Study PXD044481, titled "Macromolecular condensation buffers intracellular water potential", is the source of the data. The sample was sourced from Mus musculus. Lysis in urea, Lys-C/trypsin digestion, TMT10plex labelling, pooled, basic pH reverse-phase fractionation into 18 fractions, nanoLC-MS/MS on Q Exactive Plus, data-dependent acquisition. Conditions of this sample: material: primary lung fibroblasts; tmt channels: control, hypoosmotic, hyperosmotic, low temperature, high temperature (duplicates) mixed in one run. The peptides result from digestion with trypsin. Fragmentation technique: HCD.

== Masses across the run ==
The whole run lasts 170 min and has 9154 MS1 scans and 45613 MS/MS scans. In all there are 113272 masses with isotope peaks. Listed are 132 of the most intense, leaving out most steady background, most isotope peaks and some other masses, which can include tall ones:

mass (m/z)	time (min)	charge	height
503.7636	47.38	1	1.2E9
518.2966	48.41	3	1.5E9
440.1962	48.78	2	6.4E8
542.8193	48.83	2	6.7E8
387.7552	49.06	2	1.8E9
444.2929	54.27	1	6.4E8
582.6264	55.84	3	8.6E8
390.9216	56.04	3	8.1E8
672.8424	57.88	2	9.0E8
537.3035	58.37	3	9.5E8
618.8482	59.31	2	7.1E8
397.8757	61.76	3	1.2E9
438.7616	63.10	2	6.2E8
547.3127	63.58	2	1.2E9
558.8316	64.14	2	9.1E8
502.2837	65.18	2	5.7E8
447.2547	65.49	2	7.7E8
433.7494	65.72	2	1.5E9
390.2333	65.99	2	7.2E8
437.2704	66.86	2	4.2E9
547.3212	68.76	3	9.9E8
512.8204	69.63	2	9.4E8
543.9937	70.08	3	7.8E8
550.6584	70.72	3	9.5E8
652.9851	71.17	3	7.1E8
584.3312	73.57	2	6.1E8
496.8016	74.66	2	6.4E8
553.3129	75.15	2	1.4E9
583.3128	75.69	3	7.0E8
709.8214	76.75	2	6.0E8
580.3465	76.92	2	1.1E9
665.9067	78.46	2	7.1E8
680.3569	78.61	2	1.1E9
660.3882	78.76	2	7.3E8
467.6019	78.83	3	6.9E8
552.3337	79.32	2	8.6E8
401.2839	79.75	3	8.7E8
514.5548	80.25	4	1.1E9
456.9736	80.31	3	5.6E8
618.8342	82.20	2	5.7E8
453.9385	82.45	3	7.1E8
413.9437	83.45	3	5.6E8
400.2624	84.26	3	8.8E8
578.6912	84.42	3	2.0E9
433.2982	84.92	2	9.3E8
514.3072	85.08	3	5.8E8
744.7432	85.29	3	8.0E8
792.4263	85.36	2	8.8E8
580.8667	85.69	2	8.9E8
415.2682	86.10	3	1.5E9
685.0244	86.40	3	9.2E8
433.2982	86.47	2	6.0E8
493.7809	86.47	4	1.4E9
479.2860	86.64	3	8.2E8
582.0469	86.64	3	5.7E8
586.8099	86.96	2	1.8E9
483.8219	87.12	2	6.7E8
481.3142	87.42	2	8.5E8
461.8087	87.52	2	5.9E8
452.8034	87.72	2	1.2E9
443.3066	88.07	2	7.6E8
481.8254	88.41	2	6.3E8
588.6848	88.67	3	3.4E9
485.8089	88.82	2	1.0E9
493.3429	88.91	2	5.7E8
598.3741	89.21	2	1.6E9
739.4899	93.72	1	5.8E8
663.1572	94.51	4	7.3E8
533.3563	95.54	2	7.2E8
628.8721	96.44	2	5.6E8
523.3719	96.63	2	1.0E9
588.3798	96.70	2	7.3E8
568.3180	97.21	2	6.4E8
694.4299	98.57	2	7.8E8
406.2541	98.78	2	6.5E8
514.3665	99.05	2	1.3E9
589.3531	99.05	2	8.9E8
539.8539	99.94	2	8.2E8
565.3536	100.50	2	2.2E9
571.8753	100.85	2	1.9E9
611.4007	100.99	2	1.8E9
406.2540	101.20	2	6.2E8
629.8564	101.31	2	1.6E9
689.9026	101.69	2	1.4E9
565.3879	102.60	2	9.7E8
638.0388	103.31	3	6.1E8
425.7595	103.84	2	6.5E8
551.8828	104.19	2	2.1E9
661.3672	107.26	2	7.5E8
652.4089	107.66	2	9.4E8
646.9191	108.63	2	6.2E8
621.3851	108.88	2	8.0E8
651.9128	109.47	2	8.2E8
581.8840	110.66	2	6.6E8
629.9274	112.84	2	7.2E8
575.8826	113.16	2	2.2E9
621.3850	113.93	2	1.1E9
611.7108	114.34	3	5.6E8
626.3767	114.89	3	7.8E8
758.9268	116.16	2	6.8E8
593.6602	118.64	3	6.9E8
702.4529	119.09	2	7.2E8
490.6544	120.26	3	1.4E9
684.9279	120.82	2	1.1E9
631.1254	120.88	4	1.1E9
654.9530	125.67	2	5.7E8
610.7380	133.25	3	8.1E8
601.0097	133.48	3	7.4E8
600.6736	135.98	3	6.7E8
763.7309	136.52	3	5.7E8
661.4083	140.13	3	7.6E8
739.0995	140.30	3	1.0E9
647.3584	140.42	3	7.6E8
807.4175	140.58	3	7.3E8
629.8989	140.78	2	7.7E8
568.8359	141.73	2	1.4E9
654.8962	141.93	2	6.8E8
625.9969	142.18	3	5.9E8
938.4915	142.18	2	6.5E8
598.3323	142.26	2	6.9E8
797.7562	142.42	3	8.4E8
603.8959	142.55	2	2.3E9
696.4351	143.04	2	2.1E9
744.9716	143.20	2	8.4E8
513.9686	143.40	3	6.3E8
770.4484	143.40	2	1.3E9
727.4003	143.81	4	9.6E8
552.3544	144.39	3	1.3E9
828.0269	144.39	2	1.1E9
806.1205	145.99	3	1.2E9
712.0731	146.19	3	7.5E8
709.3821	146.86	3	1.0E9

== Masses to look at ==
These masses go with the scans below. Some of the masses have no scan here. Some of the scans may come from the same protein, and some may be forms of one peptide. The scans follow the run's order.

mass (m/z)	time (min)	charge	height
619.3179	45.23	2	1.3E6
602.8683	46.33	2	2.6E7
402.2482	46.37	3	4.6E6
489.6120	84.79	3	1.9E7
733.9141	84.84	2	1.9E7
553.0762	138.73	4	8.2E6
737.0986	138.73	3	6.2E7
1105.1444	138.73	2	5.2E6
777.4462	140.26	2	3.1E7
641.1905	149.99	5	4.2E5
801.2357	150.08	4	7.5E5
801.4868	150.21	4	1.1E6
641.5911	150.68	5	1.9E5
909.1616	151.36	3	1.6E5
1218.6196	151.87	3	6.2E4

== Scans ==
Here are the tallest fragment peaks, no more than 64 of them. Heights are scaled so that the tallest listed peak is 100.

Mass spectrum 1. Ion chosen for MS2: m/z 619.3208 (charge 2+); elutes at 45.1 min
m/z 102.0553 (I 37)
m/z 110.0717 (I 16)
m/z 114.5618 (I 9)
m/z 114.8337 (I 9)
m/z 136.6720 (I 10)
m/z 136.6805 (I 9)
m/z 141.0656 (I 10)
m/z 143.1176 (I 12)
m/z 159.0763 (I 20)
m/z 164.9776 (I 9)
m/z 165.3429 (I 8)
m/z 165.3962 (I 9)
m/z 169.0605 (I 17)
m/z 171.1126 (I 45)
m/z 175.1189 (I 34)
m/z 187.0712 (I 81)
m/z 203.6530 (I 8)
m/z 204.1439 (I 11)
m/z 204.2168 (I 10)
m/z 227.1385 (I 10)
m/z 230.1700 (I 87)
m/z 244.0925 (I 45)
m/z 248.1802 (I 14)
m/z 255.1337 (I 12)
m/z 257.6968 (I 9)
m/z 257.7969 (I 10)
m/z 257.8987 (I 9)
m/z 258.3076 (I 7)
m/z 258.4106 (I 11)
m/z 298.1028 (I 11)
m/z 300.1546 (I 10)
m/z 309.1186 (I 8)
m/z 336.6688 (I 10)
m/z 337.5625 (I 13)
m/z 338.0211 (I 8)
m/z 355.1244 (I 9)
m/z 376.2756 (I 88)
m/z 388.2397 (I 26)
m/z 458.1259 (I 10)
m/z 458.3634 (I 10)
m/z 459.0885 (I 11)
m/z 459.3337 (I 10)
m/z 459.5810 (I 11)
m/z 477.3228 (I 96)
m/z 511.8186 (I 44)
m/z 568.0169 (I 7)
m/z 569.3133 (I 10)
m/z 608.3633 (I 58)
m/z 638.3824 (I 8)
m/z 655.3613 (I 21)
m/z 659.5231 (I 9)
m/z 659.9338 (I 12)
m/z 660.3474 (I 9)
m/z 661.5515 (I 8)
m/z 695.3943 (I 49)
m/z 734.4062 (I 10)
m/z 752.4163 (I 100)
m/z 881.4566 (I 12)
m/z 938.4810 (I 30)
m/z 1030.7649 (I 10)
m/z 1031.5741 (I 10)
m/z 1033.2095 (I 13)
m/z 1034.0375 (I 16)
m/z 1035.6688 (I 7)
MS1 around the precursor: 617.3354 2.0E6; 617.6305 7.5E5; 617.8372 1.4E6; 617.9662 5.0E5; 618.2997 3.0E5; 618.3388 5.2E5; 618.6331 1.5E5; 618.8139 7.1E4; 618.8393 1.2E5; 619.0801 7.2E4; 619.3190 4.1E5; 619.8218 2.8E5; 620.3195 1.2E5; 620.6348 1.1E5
Best candidate: LGEGEGSMTK[+229.1629] - strong, 90%
From: Sorting nexin-5 (Snx5, Q9D8U8) (or a close relative)
Assigned peaks:
102.06,imm. E
143.12,a2
171.11,b2
230.17,cleaved tag
244.09,int(GEG)
300.15,b3
376.28,y1
477.32,y2
608.36,y3
695.39,y4
734.41,y5-H2O
752.42,y5
881.46,y6
938.48,y7

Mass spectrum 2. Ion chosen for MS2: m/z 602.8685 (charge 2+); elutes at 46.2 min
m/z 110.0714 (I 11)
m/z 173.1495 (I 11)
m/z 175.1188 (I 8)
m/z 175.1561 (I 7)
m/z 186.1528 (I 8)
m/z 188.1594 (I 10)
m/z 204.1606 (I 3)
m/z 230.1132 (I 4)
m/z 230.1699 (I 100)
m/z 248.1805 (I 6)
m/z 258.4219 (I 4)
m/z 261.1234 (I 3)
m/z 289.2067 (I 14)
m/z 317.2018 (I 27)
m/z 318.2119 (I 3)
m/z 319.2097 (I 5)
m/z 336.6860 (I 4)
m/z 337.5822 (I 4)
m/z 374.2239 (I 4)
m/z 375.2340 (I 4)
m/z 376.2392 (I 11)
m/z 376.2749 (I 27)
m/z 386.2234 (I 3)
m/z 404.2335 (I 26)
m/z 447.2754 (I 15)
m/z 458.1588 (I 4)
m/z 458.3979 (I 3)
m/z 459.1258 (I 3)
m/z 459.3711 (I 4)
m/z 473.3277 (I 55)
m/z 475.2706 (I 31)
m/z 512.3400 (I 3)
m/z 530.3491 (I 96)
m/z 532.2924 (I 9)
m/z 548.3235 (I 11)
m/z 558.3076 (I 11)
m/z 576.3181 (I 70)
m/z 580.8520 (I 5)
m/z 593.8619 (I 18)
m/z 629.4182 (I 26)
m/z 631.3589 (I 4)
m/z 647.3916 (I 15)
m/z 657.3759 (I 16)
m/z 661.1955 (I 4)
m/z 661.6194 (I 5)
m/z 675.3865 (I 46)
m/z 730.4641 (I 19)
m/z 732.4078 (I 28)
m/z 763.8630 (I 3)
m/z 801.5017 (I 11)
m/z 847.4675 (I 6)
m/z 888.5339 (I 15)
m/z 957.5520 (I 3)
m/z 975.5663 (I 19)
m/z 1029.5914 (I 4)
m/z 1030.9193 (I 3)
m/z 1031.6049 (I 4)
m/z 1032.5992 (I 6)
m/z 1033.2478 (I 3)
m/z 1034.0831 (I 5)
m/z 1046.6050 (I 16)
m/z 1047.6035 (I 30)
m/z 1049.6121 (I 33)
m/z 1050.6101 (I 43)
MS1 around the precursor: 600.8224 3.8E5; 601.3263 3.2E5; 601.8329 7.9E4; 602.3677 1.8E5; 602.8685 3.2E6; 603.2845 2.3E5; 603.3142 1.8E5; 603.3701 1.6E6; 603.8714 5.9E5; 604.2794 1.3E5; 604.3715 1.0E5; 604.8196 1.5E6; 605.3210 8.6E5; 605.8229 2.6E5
Best candidate: [+229.1629]-SSATVGPK[+229.1629] - very strong, 99%
From: Histone H2AX (H2ax, P27661)
Assigned peaks:
230.17,cleaved tag
289.21,a1
317.20,b1
376.24,a2
376.27,y1
386.22,b2-H2O
404.23,b2
447.28,a3
473.33,y2
475.27,b3
512.34,y3-H2O
530.35,y3
548.32,a4
558.31,b4-H2O
576.32,b4
593.86,parent-H2O²⁺
629.42,y4
647.39,a5
657.38,b5-H2O
675.39,b5
730.46,y5
732.41,b6
801.50,y6
888.53,y7

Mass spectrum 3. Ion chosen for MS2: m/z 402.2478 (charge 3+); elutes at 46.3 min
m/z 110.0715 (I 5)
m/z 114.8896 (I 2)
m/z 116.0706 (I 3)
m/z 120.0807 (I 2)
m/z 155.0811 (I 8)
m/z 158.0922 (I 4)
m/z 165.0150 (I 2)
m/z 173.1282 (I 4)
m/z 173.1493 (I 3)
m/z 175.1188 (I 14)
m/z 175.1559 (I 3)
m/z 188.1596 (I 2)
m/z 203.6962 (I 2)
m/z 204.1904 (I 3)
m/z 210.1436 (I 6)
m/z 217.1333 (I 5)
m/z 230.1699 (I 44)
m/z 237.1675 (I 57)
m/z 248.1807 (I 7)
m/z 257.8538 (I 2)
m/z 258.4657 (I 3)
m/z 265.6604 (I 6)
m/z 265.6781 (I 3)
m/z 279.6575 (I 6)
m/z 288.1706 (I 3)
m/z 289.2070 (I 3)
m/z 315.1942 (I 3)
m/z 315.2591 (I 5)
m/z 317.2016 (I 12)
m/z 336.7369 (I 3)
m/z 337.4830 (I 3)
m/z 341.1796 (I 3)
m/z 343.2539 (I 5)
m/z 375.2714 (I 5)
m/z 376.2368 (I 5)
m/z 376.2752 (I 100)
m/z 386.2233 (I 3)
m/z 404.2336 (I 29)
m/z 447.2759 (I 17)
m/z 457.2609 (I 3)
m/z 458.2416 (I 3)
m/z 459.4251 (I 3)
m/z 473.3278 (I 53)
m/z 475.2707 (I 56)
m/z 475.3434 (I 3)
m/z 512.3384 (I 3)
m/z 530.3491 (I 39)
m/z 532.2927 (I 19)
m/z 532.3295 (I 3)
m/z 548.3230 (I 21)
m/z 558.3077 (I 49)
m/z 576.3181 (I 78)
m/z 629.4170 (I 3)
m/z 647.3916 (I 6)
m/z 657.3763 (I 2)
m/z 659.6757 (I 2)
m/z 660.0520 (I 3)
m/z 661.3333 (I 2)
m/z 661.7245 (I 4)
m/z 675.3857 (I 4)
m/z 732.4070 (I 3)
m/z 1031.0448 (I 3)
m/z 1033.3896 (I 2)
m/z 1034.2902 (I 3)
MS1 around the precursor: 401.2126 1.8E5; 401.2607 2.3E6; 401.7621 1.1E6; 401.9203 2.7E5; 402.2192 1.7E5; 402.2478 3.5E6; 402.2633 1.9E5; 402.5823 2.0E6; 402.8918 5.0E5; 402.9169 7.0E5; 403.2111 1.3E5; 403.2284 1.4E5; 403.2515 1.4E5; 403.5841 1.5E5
The same neutral mass as scan 2, in a different charge state and at about the same time. Recurring here: that scan's b3, b4, b5, b6, y1, y2, y3 and y4.
Best candidate: [+229.1629]-SSATVGPK[+229.1629] - very strong, 99%
From: Histone H2AX (H2ax, P27661)
Assigned peaks:
155.08,int(GP)
230.17,cleaved tag
237.17,y2²⁺
265.68,y3²⁺
289.21,a1
317.20,b1
376.24,a2
376.28,y1
386.22,b2-H2O
404.23,b2
447.28,a3
457.26,b3-H2O
473.33,y2
475.27,b3
512.34,y3-H2O
530.35,y3
548.32,a4
558.31,b4-H2O
576.32,b4
629.42,y4
647.39,a5
657.38,b5-H2O
675.39,b5
732.41,b6

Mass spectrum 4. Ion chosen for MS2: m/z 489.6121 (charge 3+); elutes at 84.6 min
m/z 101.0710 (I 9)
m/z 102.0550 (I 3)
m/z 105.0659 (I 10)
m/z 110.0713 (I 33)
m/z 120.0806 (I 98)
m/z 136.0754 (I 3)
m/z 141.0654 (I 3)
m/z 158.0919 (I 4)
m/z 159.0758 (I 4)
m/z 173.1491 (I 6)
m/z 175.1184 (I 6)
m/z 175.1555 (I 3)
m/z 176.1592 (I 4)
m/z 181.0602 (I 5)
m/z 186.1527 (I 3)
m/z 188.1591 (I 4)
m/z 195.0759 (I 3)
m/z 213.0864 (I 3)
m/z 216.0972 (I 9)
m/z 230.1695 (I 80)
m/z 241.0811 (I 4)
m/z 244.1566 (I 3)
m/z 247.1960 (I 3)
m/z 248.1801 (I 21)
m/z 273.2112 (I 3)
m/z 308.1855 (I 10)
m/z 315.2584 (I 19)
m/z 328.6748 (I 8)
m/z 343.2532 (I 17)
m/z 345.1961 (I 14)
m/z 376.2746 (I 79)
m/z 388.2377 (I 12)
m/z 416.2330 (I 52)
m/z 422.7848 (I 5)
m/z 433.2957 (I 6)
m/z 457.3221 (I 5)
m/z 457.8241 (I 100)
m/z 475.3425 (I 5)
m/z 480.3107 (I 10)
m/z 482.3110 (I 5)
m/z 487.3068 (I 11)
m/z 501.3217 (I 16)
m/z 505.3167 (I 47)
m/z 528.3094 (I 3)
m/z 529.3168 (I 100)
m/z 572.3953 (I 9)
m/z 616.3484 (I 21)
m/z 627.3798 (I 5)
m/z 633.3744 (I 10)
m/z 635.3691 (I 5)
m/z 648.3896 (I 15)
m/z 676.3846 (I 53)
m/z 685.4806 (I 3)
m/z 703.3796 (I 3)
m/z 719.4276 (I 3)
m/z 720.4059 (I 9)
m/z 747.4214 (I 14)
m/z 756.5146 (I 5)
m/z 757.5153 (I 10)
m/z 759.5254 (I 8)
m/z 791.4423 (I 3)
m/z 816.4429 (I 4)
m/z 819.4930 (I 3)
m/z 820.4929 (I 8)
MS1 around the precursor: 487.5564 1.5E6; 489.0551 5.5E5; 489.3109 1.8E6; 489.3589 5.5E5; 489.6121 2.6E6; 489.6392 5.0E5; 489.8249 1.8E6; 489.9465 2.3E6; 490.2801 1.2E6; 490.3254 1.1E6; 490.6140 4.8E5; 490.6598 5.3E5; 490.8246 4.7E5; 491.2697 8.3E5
Best candidate: [+229.1629]-DALFASQEK[+229.1629] - very strong, 99%
From: Peroxisomal biogenesis factor 19 (Pex19, Q8VCI5)
Assigned peaks:
101.07,imm. Q
102.06,imm. E
120.08,imm. F
141.07,int(AS-H2O)
159.08,int(AS)
216.10,int(SQ)
230.17,cleaved tag
244.16,y2-H2O²⁺
308.19,y3-H2O²⁺
345.20,b1
376.27,y1
388.24,a2
416.23,b2
487.31,y2-H2O
501.32,a3
505.32,y2
529.32,b3
616.35,y3-NH3
633.37,y3
648.39,a4
676.38,b4
703.38,y4-NH3
719.43,a5
720.41,y4
747.42,b5
791.44,y5
816.44,b6-H2O

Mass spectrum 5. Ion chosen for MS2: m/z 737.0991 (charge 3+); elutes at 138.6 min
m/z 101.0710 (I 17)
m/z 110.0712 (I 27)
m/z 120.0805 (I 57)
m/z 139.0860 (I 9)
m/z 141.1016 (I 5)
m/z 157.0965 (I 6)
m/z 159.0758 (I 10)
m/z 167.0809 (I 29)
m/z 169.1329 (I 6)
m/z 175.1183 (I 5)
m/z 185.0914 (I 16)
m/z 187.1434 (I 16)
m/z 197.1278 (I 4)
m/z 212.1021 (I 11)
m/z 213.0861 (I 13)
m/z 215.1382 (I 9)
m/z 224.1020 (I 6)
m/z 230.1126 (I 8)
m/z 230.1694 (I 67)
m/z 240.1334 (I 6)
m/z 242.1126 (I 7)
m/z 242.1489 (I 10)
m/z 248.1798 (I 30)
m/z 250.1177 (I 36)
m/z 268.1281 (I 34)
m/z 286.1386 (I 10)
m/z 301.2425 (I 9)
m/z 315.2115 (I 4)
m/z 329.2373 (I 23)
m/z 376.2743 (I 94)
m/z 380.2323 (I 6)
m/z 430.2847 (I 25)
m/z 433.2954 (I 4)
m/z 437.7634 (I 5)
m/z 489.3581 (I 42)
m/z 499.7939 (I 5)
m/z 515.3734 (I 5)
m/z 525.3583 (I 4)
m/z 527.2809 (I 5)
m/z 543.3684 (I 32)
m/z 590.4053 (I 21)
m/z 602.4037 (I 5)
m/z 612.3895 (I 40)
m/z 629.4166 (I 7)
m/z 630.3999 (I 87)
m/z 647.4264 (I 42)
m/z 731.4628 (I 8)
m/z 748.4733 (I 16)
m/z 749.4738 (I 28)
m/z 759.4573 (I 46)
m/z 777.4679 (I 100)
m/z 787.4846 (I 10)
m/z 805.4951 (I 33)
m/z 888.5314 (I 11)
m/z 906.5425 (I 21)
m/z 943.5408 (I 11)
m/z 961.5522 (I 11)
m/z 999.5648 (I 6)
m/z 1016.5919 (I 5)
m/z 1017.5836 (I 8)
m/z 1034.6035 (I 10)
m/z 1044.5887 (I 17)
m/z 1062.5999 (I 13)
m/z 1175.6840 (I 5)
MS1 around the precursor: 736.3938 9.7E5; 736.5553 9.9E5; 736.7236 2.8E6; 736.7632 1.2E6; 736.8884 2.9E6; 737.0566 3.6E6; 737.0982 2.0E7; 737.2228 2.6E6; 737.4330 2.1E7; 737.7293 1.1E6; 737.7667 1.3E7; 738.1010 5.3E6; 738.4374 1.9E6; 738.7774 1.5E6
Best candidate: [+229.1629]-VTLSFPSTLQTGTGTLK[+229.1629] - very strong, 99%
From: Puromycin-sensitive aminopeptidase (Npepps, Q11011)
Assigned peaks:
101.07,imm. Q
120.08,imm. F
157.10,int(PS-CO)
159.08,int(TG)
167.08,int(PS-H2O)
185.09,int(PS)
187.14,int(TL-CO)
197.13,int(TL-H2O)
212.10,int(QT-H2O)
215.14,int(TL)
230.11,int(QT)
230.17,cleaved tag
242.15,int(LQ)
268.13,int(PST-H2O)
286.14,int(PST)
301.24,a1
315.21,y4-H2O²⁺
329.24,b1
376.27,y1
430.28,b2
489.36,y2
515.37,a3
525.36,b3-H2O
527.28,int(PSTLQ)
543.37,b3
590.41,y3
602.40,a4
612.39,b4-H2O
629.42,y4-H2O
630.40,b4
647.43,y4
748.47,y5
749.47,a5
759.46,b5-H2O
777.47,b5
787.48,y6-H2O
805.50,y6
888.53,y7-H2O
906.54,y7
943.54,b7-H2O
961.55,b7
1016.59,y8-H2O
1017.58,y8-NH3
1034.60,y8
1044.59,b8-H2O
1062.60,b8
1175.68,b9

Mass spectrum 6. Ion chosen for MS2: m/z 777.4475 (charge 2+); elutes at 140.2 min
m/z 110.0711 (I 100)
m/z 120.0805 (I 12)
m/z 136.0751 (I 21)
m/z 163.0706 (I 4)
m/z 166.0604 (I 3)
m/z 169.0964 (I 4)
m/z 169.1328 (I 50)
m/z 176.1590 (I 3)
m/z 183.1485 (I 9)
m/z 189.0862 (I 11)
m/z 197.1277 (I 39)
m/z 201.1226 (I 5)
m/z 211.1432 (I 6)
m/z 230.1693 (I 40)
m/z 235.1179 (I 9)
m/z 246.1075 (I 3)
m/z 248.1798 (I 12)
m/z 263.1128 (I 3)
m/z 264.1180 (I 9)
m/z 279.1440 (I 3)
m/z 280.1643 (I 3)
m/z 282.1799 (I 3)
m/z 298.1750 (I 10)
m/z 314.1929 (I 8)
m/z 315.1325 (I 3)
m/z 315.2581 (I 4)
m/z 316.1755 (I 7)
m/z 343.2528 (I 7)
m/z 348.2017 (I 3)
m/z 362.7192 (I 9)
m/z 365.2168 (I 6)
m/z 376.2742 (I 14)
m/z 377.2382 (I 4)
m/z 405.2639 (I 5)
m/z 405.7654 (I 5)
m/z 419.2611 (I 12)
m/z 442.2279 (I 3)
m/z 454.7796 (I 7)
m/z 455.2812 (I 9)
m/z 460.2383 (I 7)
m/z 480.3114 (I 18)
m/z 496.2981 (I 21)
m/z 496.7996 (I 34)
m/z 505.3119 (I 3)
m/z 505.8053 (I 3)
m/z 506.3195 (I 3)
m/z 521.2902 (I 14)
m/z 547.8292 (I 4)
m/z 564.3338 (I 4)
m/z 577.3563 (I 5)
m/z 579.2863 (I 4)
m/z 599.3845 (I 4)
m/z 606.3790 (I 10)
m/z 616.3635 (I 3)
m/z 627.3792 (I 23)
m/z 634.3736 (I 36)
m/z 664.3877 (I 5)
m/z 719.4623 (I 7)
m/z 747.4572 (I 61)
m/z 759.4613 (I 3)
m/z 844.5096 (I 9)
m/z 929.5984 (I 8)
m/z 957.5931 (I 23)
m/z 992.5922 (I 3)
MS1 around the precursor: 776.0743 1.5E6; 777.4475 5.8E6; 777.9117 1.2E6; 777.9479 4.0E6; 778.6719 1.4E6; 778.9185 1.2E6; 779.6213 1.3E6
Best candidate: [+229.1629]-FGSLLPIHPVTSG - very strong, 99%
From: Serine/threonine-protein phosphatase 2A activator (Ptpa, P58389)
Assigned peaks:
110.07,imm. H
120.08,imm. F
163.07,y2
230.17,cleaved tag
246.11,y3-H2O
264.12,y3
280.16,int(PVT-H2O)
298.18,int(PVT)
348.20,int(PIH)
377.24,b1
442.23,y5-H2O
460.24,y5
521.29,b3
547.83,b8²⁺
579.29,y6-H2O
606.38,a4
616.36,b4-H2O
634.37,b4
719.46,a5
747.46,b5
844.51,b6
929.60,a7
957.59,b7

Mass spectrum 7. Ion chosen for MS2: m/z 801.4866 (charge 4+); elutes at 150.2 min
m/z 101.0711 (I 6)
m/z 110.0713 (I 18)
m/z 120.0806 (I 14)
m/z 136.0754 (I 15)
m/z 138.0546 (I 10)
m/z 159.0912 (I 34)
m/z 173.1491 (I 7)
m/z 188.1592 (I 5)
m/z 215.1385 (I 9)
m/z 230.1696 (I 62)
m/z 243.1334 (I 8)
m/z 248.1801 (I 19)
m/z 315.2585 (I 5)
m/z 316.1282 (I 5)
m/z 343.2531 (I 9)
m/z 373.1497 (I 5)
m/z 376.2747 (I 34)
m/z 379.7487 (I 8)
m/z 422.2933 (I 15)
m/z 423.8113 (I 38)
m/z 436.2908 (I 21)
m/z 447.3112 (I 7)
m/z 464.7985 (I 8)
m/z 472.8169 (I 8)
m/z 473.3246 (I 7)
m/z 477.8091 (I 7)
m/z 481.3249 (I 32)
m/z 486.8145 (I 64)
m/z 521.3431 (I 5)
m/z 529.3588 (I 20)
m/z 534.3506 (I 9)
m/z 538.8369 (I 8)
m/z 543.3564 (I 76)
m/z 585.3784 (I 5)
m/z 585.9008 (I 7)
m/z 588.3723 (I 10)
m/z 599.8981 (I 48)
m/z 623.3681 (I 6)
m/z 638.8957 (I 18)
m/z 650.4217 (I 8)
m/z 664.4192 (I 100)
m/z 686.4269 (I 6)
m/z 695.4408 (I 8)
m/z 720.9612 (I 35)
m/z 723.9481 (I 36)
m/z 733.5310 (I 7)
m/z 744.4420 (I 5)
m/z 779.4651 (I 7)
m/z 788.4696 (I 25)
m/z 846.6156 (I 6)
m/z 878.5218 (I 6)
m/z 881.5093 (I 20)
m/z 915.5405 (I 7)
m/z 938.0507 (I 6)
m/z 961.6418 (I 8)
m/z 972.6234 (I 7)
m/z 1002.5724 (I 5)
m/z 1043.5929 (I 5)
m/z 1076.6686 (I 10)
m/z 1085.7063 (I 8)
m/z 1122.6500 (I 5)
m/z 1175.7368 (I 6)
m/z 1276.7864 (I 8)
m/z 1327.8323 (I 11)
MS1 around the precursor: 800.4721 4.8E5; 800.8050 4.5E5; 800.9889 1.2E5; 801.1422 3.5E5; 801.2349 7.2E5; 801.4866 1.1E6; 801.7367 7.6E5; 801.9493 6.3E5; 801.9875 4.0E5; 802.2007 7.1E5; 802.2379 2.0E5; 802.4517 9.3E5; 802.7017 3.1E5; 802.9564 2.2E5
Best candidate: [+229.1629]-K[+229.1629]NGLTLIELWEGLTVDDIK[+229.1629]K[+229.1629] via the M+1 peak - very strong, 99%
From: Succinyl-CoA:3-ketoacid coenzyme A transferase 1, mitochondrial (Oxct1, Q9D0K2)
Assigned peaks:
159.09,imm. W
215.14,int(LT)
230.17,cleaved tag
243.13,int(IE)
316.13,int(WE)
373.15,int(WEG)
376.27,y1
379.75,b3²⁺
423.81,y3²⁺
436.29,b4²⁺
477.81,b5-H2O²⁺
481.32,y4²⁺
486.81,b5²⁺
534.35,b6-H2O²⁺
538.84,y5²⁺
543.36,b6²⁺
588.37,y6²⁺
599.90,b7²⁺
638.90,y7²⁺
664.42,b8²⁺
686.43,y8-H2O²⁺
695.44,y8²⁺
720.96,b9²⁺
723.95,y9²⁺
733.53,y2
779.47,y10-H2O²⁺
788.47,y10²⁺
846.62,y3
878.52,b11²⁺
881.51,y11²⁺
938.05,y12²⁺
961.64,y4
972.62,b5
1002.57,y13²⁺
1076.67,y5
1085.71,b6
1175.74,y6
1276.79,y7
1327.83,b8

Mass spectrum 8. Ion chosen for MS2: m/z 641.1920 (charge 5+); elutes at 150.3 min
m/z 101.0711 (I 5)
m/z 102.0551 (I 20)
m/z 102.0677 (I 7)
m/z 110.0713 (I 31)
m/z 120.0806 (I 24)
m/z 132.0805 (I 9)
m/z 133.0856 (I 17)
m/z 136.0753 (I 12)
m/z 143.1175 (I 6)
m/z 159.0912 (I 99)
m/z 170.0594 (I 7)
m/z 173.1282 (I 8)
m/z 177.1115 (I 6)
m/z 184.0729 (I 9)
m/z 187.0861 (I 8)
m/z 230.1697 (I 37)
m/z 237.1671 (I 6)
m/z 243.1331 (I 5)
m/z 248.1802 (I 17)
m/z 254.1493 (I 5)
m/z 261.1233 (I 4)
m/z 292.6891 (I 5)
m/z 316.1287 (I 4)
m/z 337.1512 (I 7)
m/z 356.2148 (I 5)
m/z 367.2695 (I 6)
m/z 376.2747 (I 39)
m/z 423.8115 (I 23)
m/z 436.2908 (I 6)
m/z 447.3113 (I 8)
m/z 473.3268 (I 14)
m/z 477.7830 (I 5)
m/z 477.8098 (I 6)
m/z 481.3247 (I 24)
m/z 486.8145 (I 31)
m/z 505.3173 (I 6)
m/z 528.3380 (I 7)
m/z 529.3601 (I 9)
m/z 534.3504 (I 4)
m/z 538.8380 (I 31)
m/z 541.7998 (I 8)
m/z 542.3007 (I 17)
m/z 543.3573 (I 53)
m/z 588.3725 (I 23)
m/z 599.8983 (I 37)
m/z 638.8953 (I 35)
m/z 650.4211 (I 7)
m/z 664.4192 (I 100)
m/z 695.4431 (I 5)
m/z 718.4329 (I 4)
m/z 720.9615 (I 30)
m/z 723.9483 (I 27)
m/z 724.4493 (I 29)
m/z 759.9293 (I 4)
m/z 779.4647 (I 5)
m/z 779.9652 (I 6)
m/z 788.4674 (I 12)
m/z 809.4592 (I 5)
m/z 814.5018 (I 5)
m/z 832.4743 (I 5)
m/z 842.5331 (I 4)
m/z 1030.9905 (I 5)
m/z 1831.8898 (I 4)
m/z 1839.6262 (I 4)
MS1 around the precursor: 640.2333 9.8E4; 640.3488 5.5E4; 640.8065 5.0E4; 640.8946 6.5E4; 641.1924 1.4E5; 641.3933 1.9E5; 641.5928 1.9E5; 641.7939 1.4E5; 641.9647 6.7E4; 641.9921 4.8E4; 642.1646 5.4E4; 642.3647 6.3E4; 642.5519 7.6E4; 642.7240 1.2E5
Best candidate: [+229.1629]-K[+229.1629]NGLTLIELWEGLTVDDIK[+229.1629]K[+229.1629] - very strong, 99%
From: Succinyl-CoA:3-ketoacid coenzyme A transferase 1, mitochondrial (Oxct1, Q9D0K2)
Assigned peaks:
102.06,imm. E
159.09,imm. W
230.17,cleaved tag
243.13,int(IE)
316.13,int(WE)
356.21,int(LIE)
367.27,y2²⁺
376.27,y1
423.81,y3²⁺
436.29,b4²⁺
477.81,b5-H2O²⁺
481.32,y4²⁺
486.81,b5²⁺
534.35,b6-H2O²⁺
538.84,y5²⁺
543.36,b6²⁺
588.37,y6²⁺
599.90,b7²⁺
638.90,y7²⁺
664.42,b8²⁺
695.44,y8²⁺
720.96,b9²⁺
723.95,y9²⁺
724.45,y9²⁺ isotope
779.46,y10-H2O²⁺
779.97,y10-H2O²⁺ isotope
788.47,y10²⁺

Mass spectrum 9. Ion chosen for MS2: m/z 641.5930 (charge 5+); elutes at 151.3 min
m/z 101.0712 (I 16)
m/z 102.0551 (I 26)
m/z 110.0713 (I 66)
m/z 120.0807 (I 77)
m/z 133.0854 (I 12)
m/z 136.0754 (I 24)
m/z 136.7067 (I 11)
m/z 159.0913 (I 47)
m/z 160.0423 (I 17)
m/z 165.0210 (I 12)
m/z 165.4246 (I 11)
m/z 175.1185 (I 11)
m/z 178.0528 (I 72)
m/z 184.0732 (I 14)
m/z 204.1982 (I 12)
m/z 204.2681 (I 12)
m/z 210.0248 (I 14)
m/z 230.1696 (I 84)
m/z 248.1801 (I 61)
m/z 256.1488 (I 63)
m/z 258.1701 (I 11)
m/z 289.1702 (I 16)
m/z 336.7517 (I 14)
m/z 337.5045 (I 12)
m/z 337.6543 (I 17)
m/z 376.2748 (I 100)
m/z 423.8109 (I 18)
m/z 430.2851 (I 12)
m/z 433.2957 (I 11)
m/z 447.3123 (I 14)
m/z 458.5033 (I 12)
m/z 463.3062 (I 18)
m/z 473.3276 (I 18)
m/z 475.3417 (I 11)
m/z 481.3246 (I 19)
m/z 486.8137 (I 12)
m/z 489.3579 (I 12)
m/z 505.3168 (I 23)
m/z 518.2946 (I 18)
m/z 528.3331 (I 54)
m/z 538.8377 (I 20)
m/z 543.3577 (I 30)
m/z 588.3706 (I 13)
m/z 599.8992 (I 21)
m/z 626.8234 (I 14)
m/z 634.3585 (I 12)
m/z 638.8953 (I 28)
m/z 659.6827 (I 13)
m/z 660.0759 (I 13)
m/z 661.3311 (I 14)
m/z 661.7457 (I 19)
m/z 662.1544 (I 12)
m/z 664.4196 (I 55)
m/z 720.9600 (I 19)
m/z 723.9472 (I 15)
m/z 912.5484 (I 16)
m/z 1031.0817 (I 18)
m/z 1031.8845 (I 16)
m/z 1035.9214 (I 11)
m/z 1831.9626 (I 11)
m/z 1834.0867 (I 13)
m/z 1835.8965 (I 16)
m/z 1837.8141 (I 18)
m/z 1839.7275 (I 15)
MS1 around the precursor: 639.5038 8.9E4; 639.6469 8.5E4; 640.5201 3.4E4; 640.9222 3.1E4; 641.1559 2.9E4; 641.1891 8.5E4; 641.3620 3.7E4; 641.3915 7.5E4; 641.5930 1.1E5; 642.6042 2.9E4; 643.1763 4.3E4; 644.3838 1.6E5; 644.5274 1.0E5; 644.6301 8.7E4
Best candidate: [+229.1629]-K[+229.1629]NGLTLIELWEGLTVDDIK[+229.1629]K[+229.1629] via the M+2 peak - very strong, 98%
From: Succinyl-CoA:3-ketoacid coenzyme A transferase 1, mitochondrial (Oxct1, Q9D0K2)
Assigned peaks:
102.06,imm. E
159.09,imm. W
230.17,cleaved tag
376.27,y1
423.81,y3²⁺
481.32,y4²⁺
486.81,b5²⁺
538.84,y5²⁺
543.36,b6²⁺
588.37,y6²⁺
599.90,b7²⁺
638.90,y7²⁺
664.42,b8²⁺
720.96,b9²⁺
723.95,y9²⁺

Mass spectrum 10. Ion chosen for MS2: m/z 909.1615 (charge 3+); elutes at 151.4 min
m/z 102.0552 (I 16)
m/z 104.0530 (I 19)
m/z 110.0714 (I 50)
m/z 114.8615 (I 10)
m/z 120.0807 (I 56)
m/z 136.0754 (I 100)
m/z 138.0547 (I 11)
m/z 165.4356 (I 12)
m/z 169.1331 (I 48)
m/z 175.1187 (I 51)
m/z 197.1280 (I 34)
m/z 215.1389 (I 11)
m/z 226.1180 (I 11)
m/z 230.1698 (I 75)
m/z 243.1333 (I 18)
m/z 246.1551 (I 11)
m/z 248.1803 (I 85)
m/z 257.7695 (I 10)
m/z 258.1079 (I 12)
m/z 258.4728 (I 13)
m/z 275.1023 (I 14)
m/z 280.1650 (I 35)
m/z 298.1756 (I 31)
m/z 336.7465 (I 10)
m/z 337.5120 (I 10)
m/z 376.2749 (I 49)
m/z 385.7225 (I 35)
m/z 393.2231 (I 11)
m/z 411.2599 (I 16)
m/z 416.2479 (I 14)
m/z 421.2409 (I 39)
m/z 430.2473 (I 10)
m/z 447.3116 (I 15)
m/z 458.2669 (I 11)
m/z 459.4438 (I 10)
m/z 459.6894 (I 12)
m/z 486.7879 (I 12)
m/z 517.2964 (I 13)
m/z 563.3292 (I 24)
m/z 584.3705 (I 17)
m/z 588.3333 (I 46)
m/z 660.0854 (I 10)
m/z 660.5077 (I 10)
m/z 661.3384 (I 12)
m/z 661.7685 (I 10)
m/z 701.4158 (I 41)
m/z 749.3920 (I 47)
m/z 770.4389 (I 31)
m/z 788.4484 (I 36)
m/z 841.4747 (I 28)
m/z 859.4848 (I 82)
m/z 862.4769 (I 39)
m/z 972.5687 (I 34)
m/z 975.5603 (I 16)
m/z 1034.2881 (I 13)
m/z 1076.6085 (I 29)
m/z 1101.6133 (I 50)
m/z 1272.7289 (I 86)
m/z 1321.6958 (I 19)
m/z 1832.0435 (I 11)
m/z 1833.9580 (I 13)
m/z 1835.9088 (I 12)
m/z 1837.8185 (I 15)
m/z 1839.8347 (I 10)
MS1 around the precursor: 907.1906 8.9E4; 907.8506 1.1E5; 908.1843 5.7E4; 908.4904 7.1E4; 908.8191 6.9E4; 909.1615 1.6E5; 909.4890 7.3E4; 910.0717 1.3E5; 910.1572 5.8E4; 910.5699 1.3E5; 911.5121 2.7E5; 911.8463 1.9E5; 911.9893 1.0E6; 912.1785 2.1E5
Best candidate: [+229.1629]-WTAISALEYGMPVTLIGEAVFAR via the M+1 peak - very strong, 99%
From: 6-phosphogluconate dehydrogenase, decarboxylating (Pgd, Q9DCD0)
Assigned peaks:
102.06,imm. E
104.05,imm. M
120.08,imm. F
136.08,imm. Y
169.13,int(PV-CO)
175.12,y1
197.13,int(PV)
215.14,int(TL)
230.17,cleaved tag
243.13,int(LE)
246.16,y2
258.11,int(GEA)
280.17,int(PVT-H2O)
298.18,int(PVT)
393.22,y3
411.26,int(PVTL)
416.25,b1
517.30,b2
563.33,y5
588.33,b3
701.42,b4
749.39,y7
770.44,b5-H2O
788.45,b5
841.47,b6-H2O
859.48,b6
862.48,y8
972.57,b7
975.56,y9
1076.61,y10
1101.61,b8
1272.73,y12
1321.70,b10

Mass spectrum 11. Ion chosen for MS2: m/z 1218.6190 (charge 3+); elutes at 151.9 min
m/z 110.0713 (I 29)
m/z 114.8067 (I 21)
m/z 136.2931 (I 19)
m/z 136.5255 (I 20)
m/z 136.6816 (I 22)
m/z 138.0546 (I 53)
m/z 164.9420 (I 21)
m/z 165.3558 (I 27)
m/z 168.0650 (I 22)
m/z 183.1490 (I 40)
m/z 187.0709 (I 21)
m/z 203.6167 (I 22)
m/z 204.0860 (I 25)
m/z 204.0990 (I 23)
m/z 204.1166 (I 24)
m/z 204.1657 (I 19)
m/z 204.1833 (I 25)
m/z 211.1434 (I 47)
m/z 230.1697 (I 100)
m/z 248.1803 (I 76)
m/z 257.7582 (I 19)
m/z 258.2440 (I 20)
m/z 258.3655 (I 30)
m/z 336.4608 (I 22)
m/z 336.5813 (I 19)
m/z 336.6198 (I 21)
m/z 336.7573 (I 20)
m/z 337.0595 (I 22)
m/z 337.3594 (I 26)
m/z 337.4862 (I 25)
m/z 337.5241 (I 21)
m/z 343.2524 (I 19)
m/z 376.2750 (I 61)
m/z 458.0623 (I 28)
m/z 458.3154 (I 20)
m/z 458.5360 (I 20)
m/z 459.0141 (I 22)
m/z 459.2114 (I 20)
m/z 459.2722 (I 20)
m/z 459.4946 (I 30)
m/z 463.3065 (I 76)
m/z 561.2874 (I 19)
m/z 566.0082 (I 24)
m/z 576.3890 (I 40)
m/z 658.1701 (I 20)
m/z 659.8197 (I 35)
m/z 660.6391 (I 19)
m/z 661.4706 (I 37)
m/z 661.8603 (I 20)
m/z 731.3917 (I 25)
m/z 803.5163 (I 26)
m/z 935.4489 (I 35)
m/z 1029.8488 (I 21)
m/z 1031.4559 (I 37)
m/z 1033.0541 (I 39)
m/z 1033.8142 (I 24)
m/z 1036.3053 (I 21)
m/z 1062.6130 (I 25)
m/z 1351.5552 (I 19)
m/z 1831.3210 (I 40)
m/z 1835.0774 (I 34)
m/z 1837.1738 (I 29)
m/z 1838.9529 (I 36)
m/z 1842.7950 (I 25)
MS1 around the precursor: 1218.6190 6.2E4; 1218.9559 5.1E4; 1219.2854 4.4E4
Best candidate: [+229.1629]-AMEGLGM[+15.9949]DEGDGEASILPIMQSIMQNLLSK[+229.1629] via the M+1 peak - strong, 90%
From: Peroxisomal biogenesis factor 19 (Pex19, Q8VCI5)
Assigned peaks:
230.17,cleaved tag
376.28,y1
463.31,y2
561.29,b3
576.39,y3
731.39,b5
803.52,y5
935.45,b7
1062.61,y7
1351.56,b11

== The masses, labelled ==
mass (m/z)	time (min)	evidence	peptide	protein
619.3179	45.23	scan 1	LGEGEGSMTK[+229.1629]	Snx5 (or a close relative)
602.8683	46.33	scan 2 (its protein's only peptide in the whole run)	[+229.1629]-SSATVGPK[+229.1629]	H2ax (rests on one peptide)
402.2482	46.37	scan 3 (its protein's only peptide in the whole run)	[+229.1629]-SSATVGPK[+229.1629]	H2ax (rests on one peptide)
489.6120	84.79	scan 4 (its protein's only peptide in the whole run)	[+229.1629]-DALFASQEK[+229.1629]	Pex19 (rests on one peptide)
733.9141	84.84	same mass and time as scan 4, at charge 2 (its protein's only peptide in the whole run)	[+229.1629]-DALFASQEK[+229.1629]	Pex19 (rests on one peptide)
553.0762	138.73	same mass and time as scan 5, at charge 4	[+229.1629]-VTLSFPSTLQTGTGTLK[+229.1629]	Npepps
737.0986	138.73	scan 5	[+229.1629]-VTLSFPSTLQTGTGTLK[+229.1629]	Npepps
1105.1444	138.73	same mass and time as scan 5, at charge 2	[+229.1629]-VTLSFPSTLQTGTGTLK[+229.1629]	Npepps
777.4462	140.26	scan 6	[+229.1629]-FGSLLPIHPVTSG	Ptpa
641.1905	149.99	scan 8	[+229.1629]-K[+229.1629]NGLTLIELWEGLTVDDIK[+229.1629]K[+229.1629]	Oxct1
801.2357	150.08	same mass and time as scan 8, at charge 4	[+229.1629]-K[+229.1629]NGLTLIELWEGLTVDDIK[+229.1629]K[+229.1629]	Oxct1
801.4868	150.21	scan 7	[+229.1629]-K[+229.1629]NGLTLIELWEGLTVDDIK[+229.1629]K[+229.1629] via the M+1 peak	Oxct1
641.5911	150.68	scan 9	[+229.1629]-K[+229.1629]NGLTLIELWEGLTVDDIK[+229.1629]K[+229.1629] via the M+2 peak	Oxct1
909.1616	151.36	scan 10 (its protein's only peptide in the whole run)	[+229.1629]-WTAISALEYGMPVTLIGEAVFAR via the M+1 peak	Pgd (rests on one peptide)
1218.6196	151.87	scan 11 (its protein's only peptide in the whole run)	[+229.1629]-AMEGLGM[+15.9949]DEGDGEASILPIMQSIMQNLLSK[+229.1629] via the M+1 peak	Pex19 (rests on one peptide)

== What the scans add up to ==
- Scans 4 and 11: 2 peptides of Peroxisomal biogenesis factor 19 (Pex19, Q8VCI5). These scans cover residues 61-69 and 156-185 of its 299 residues.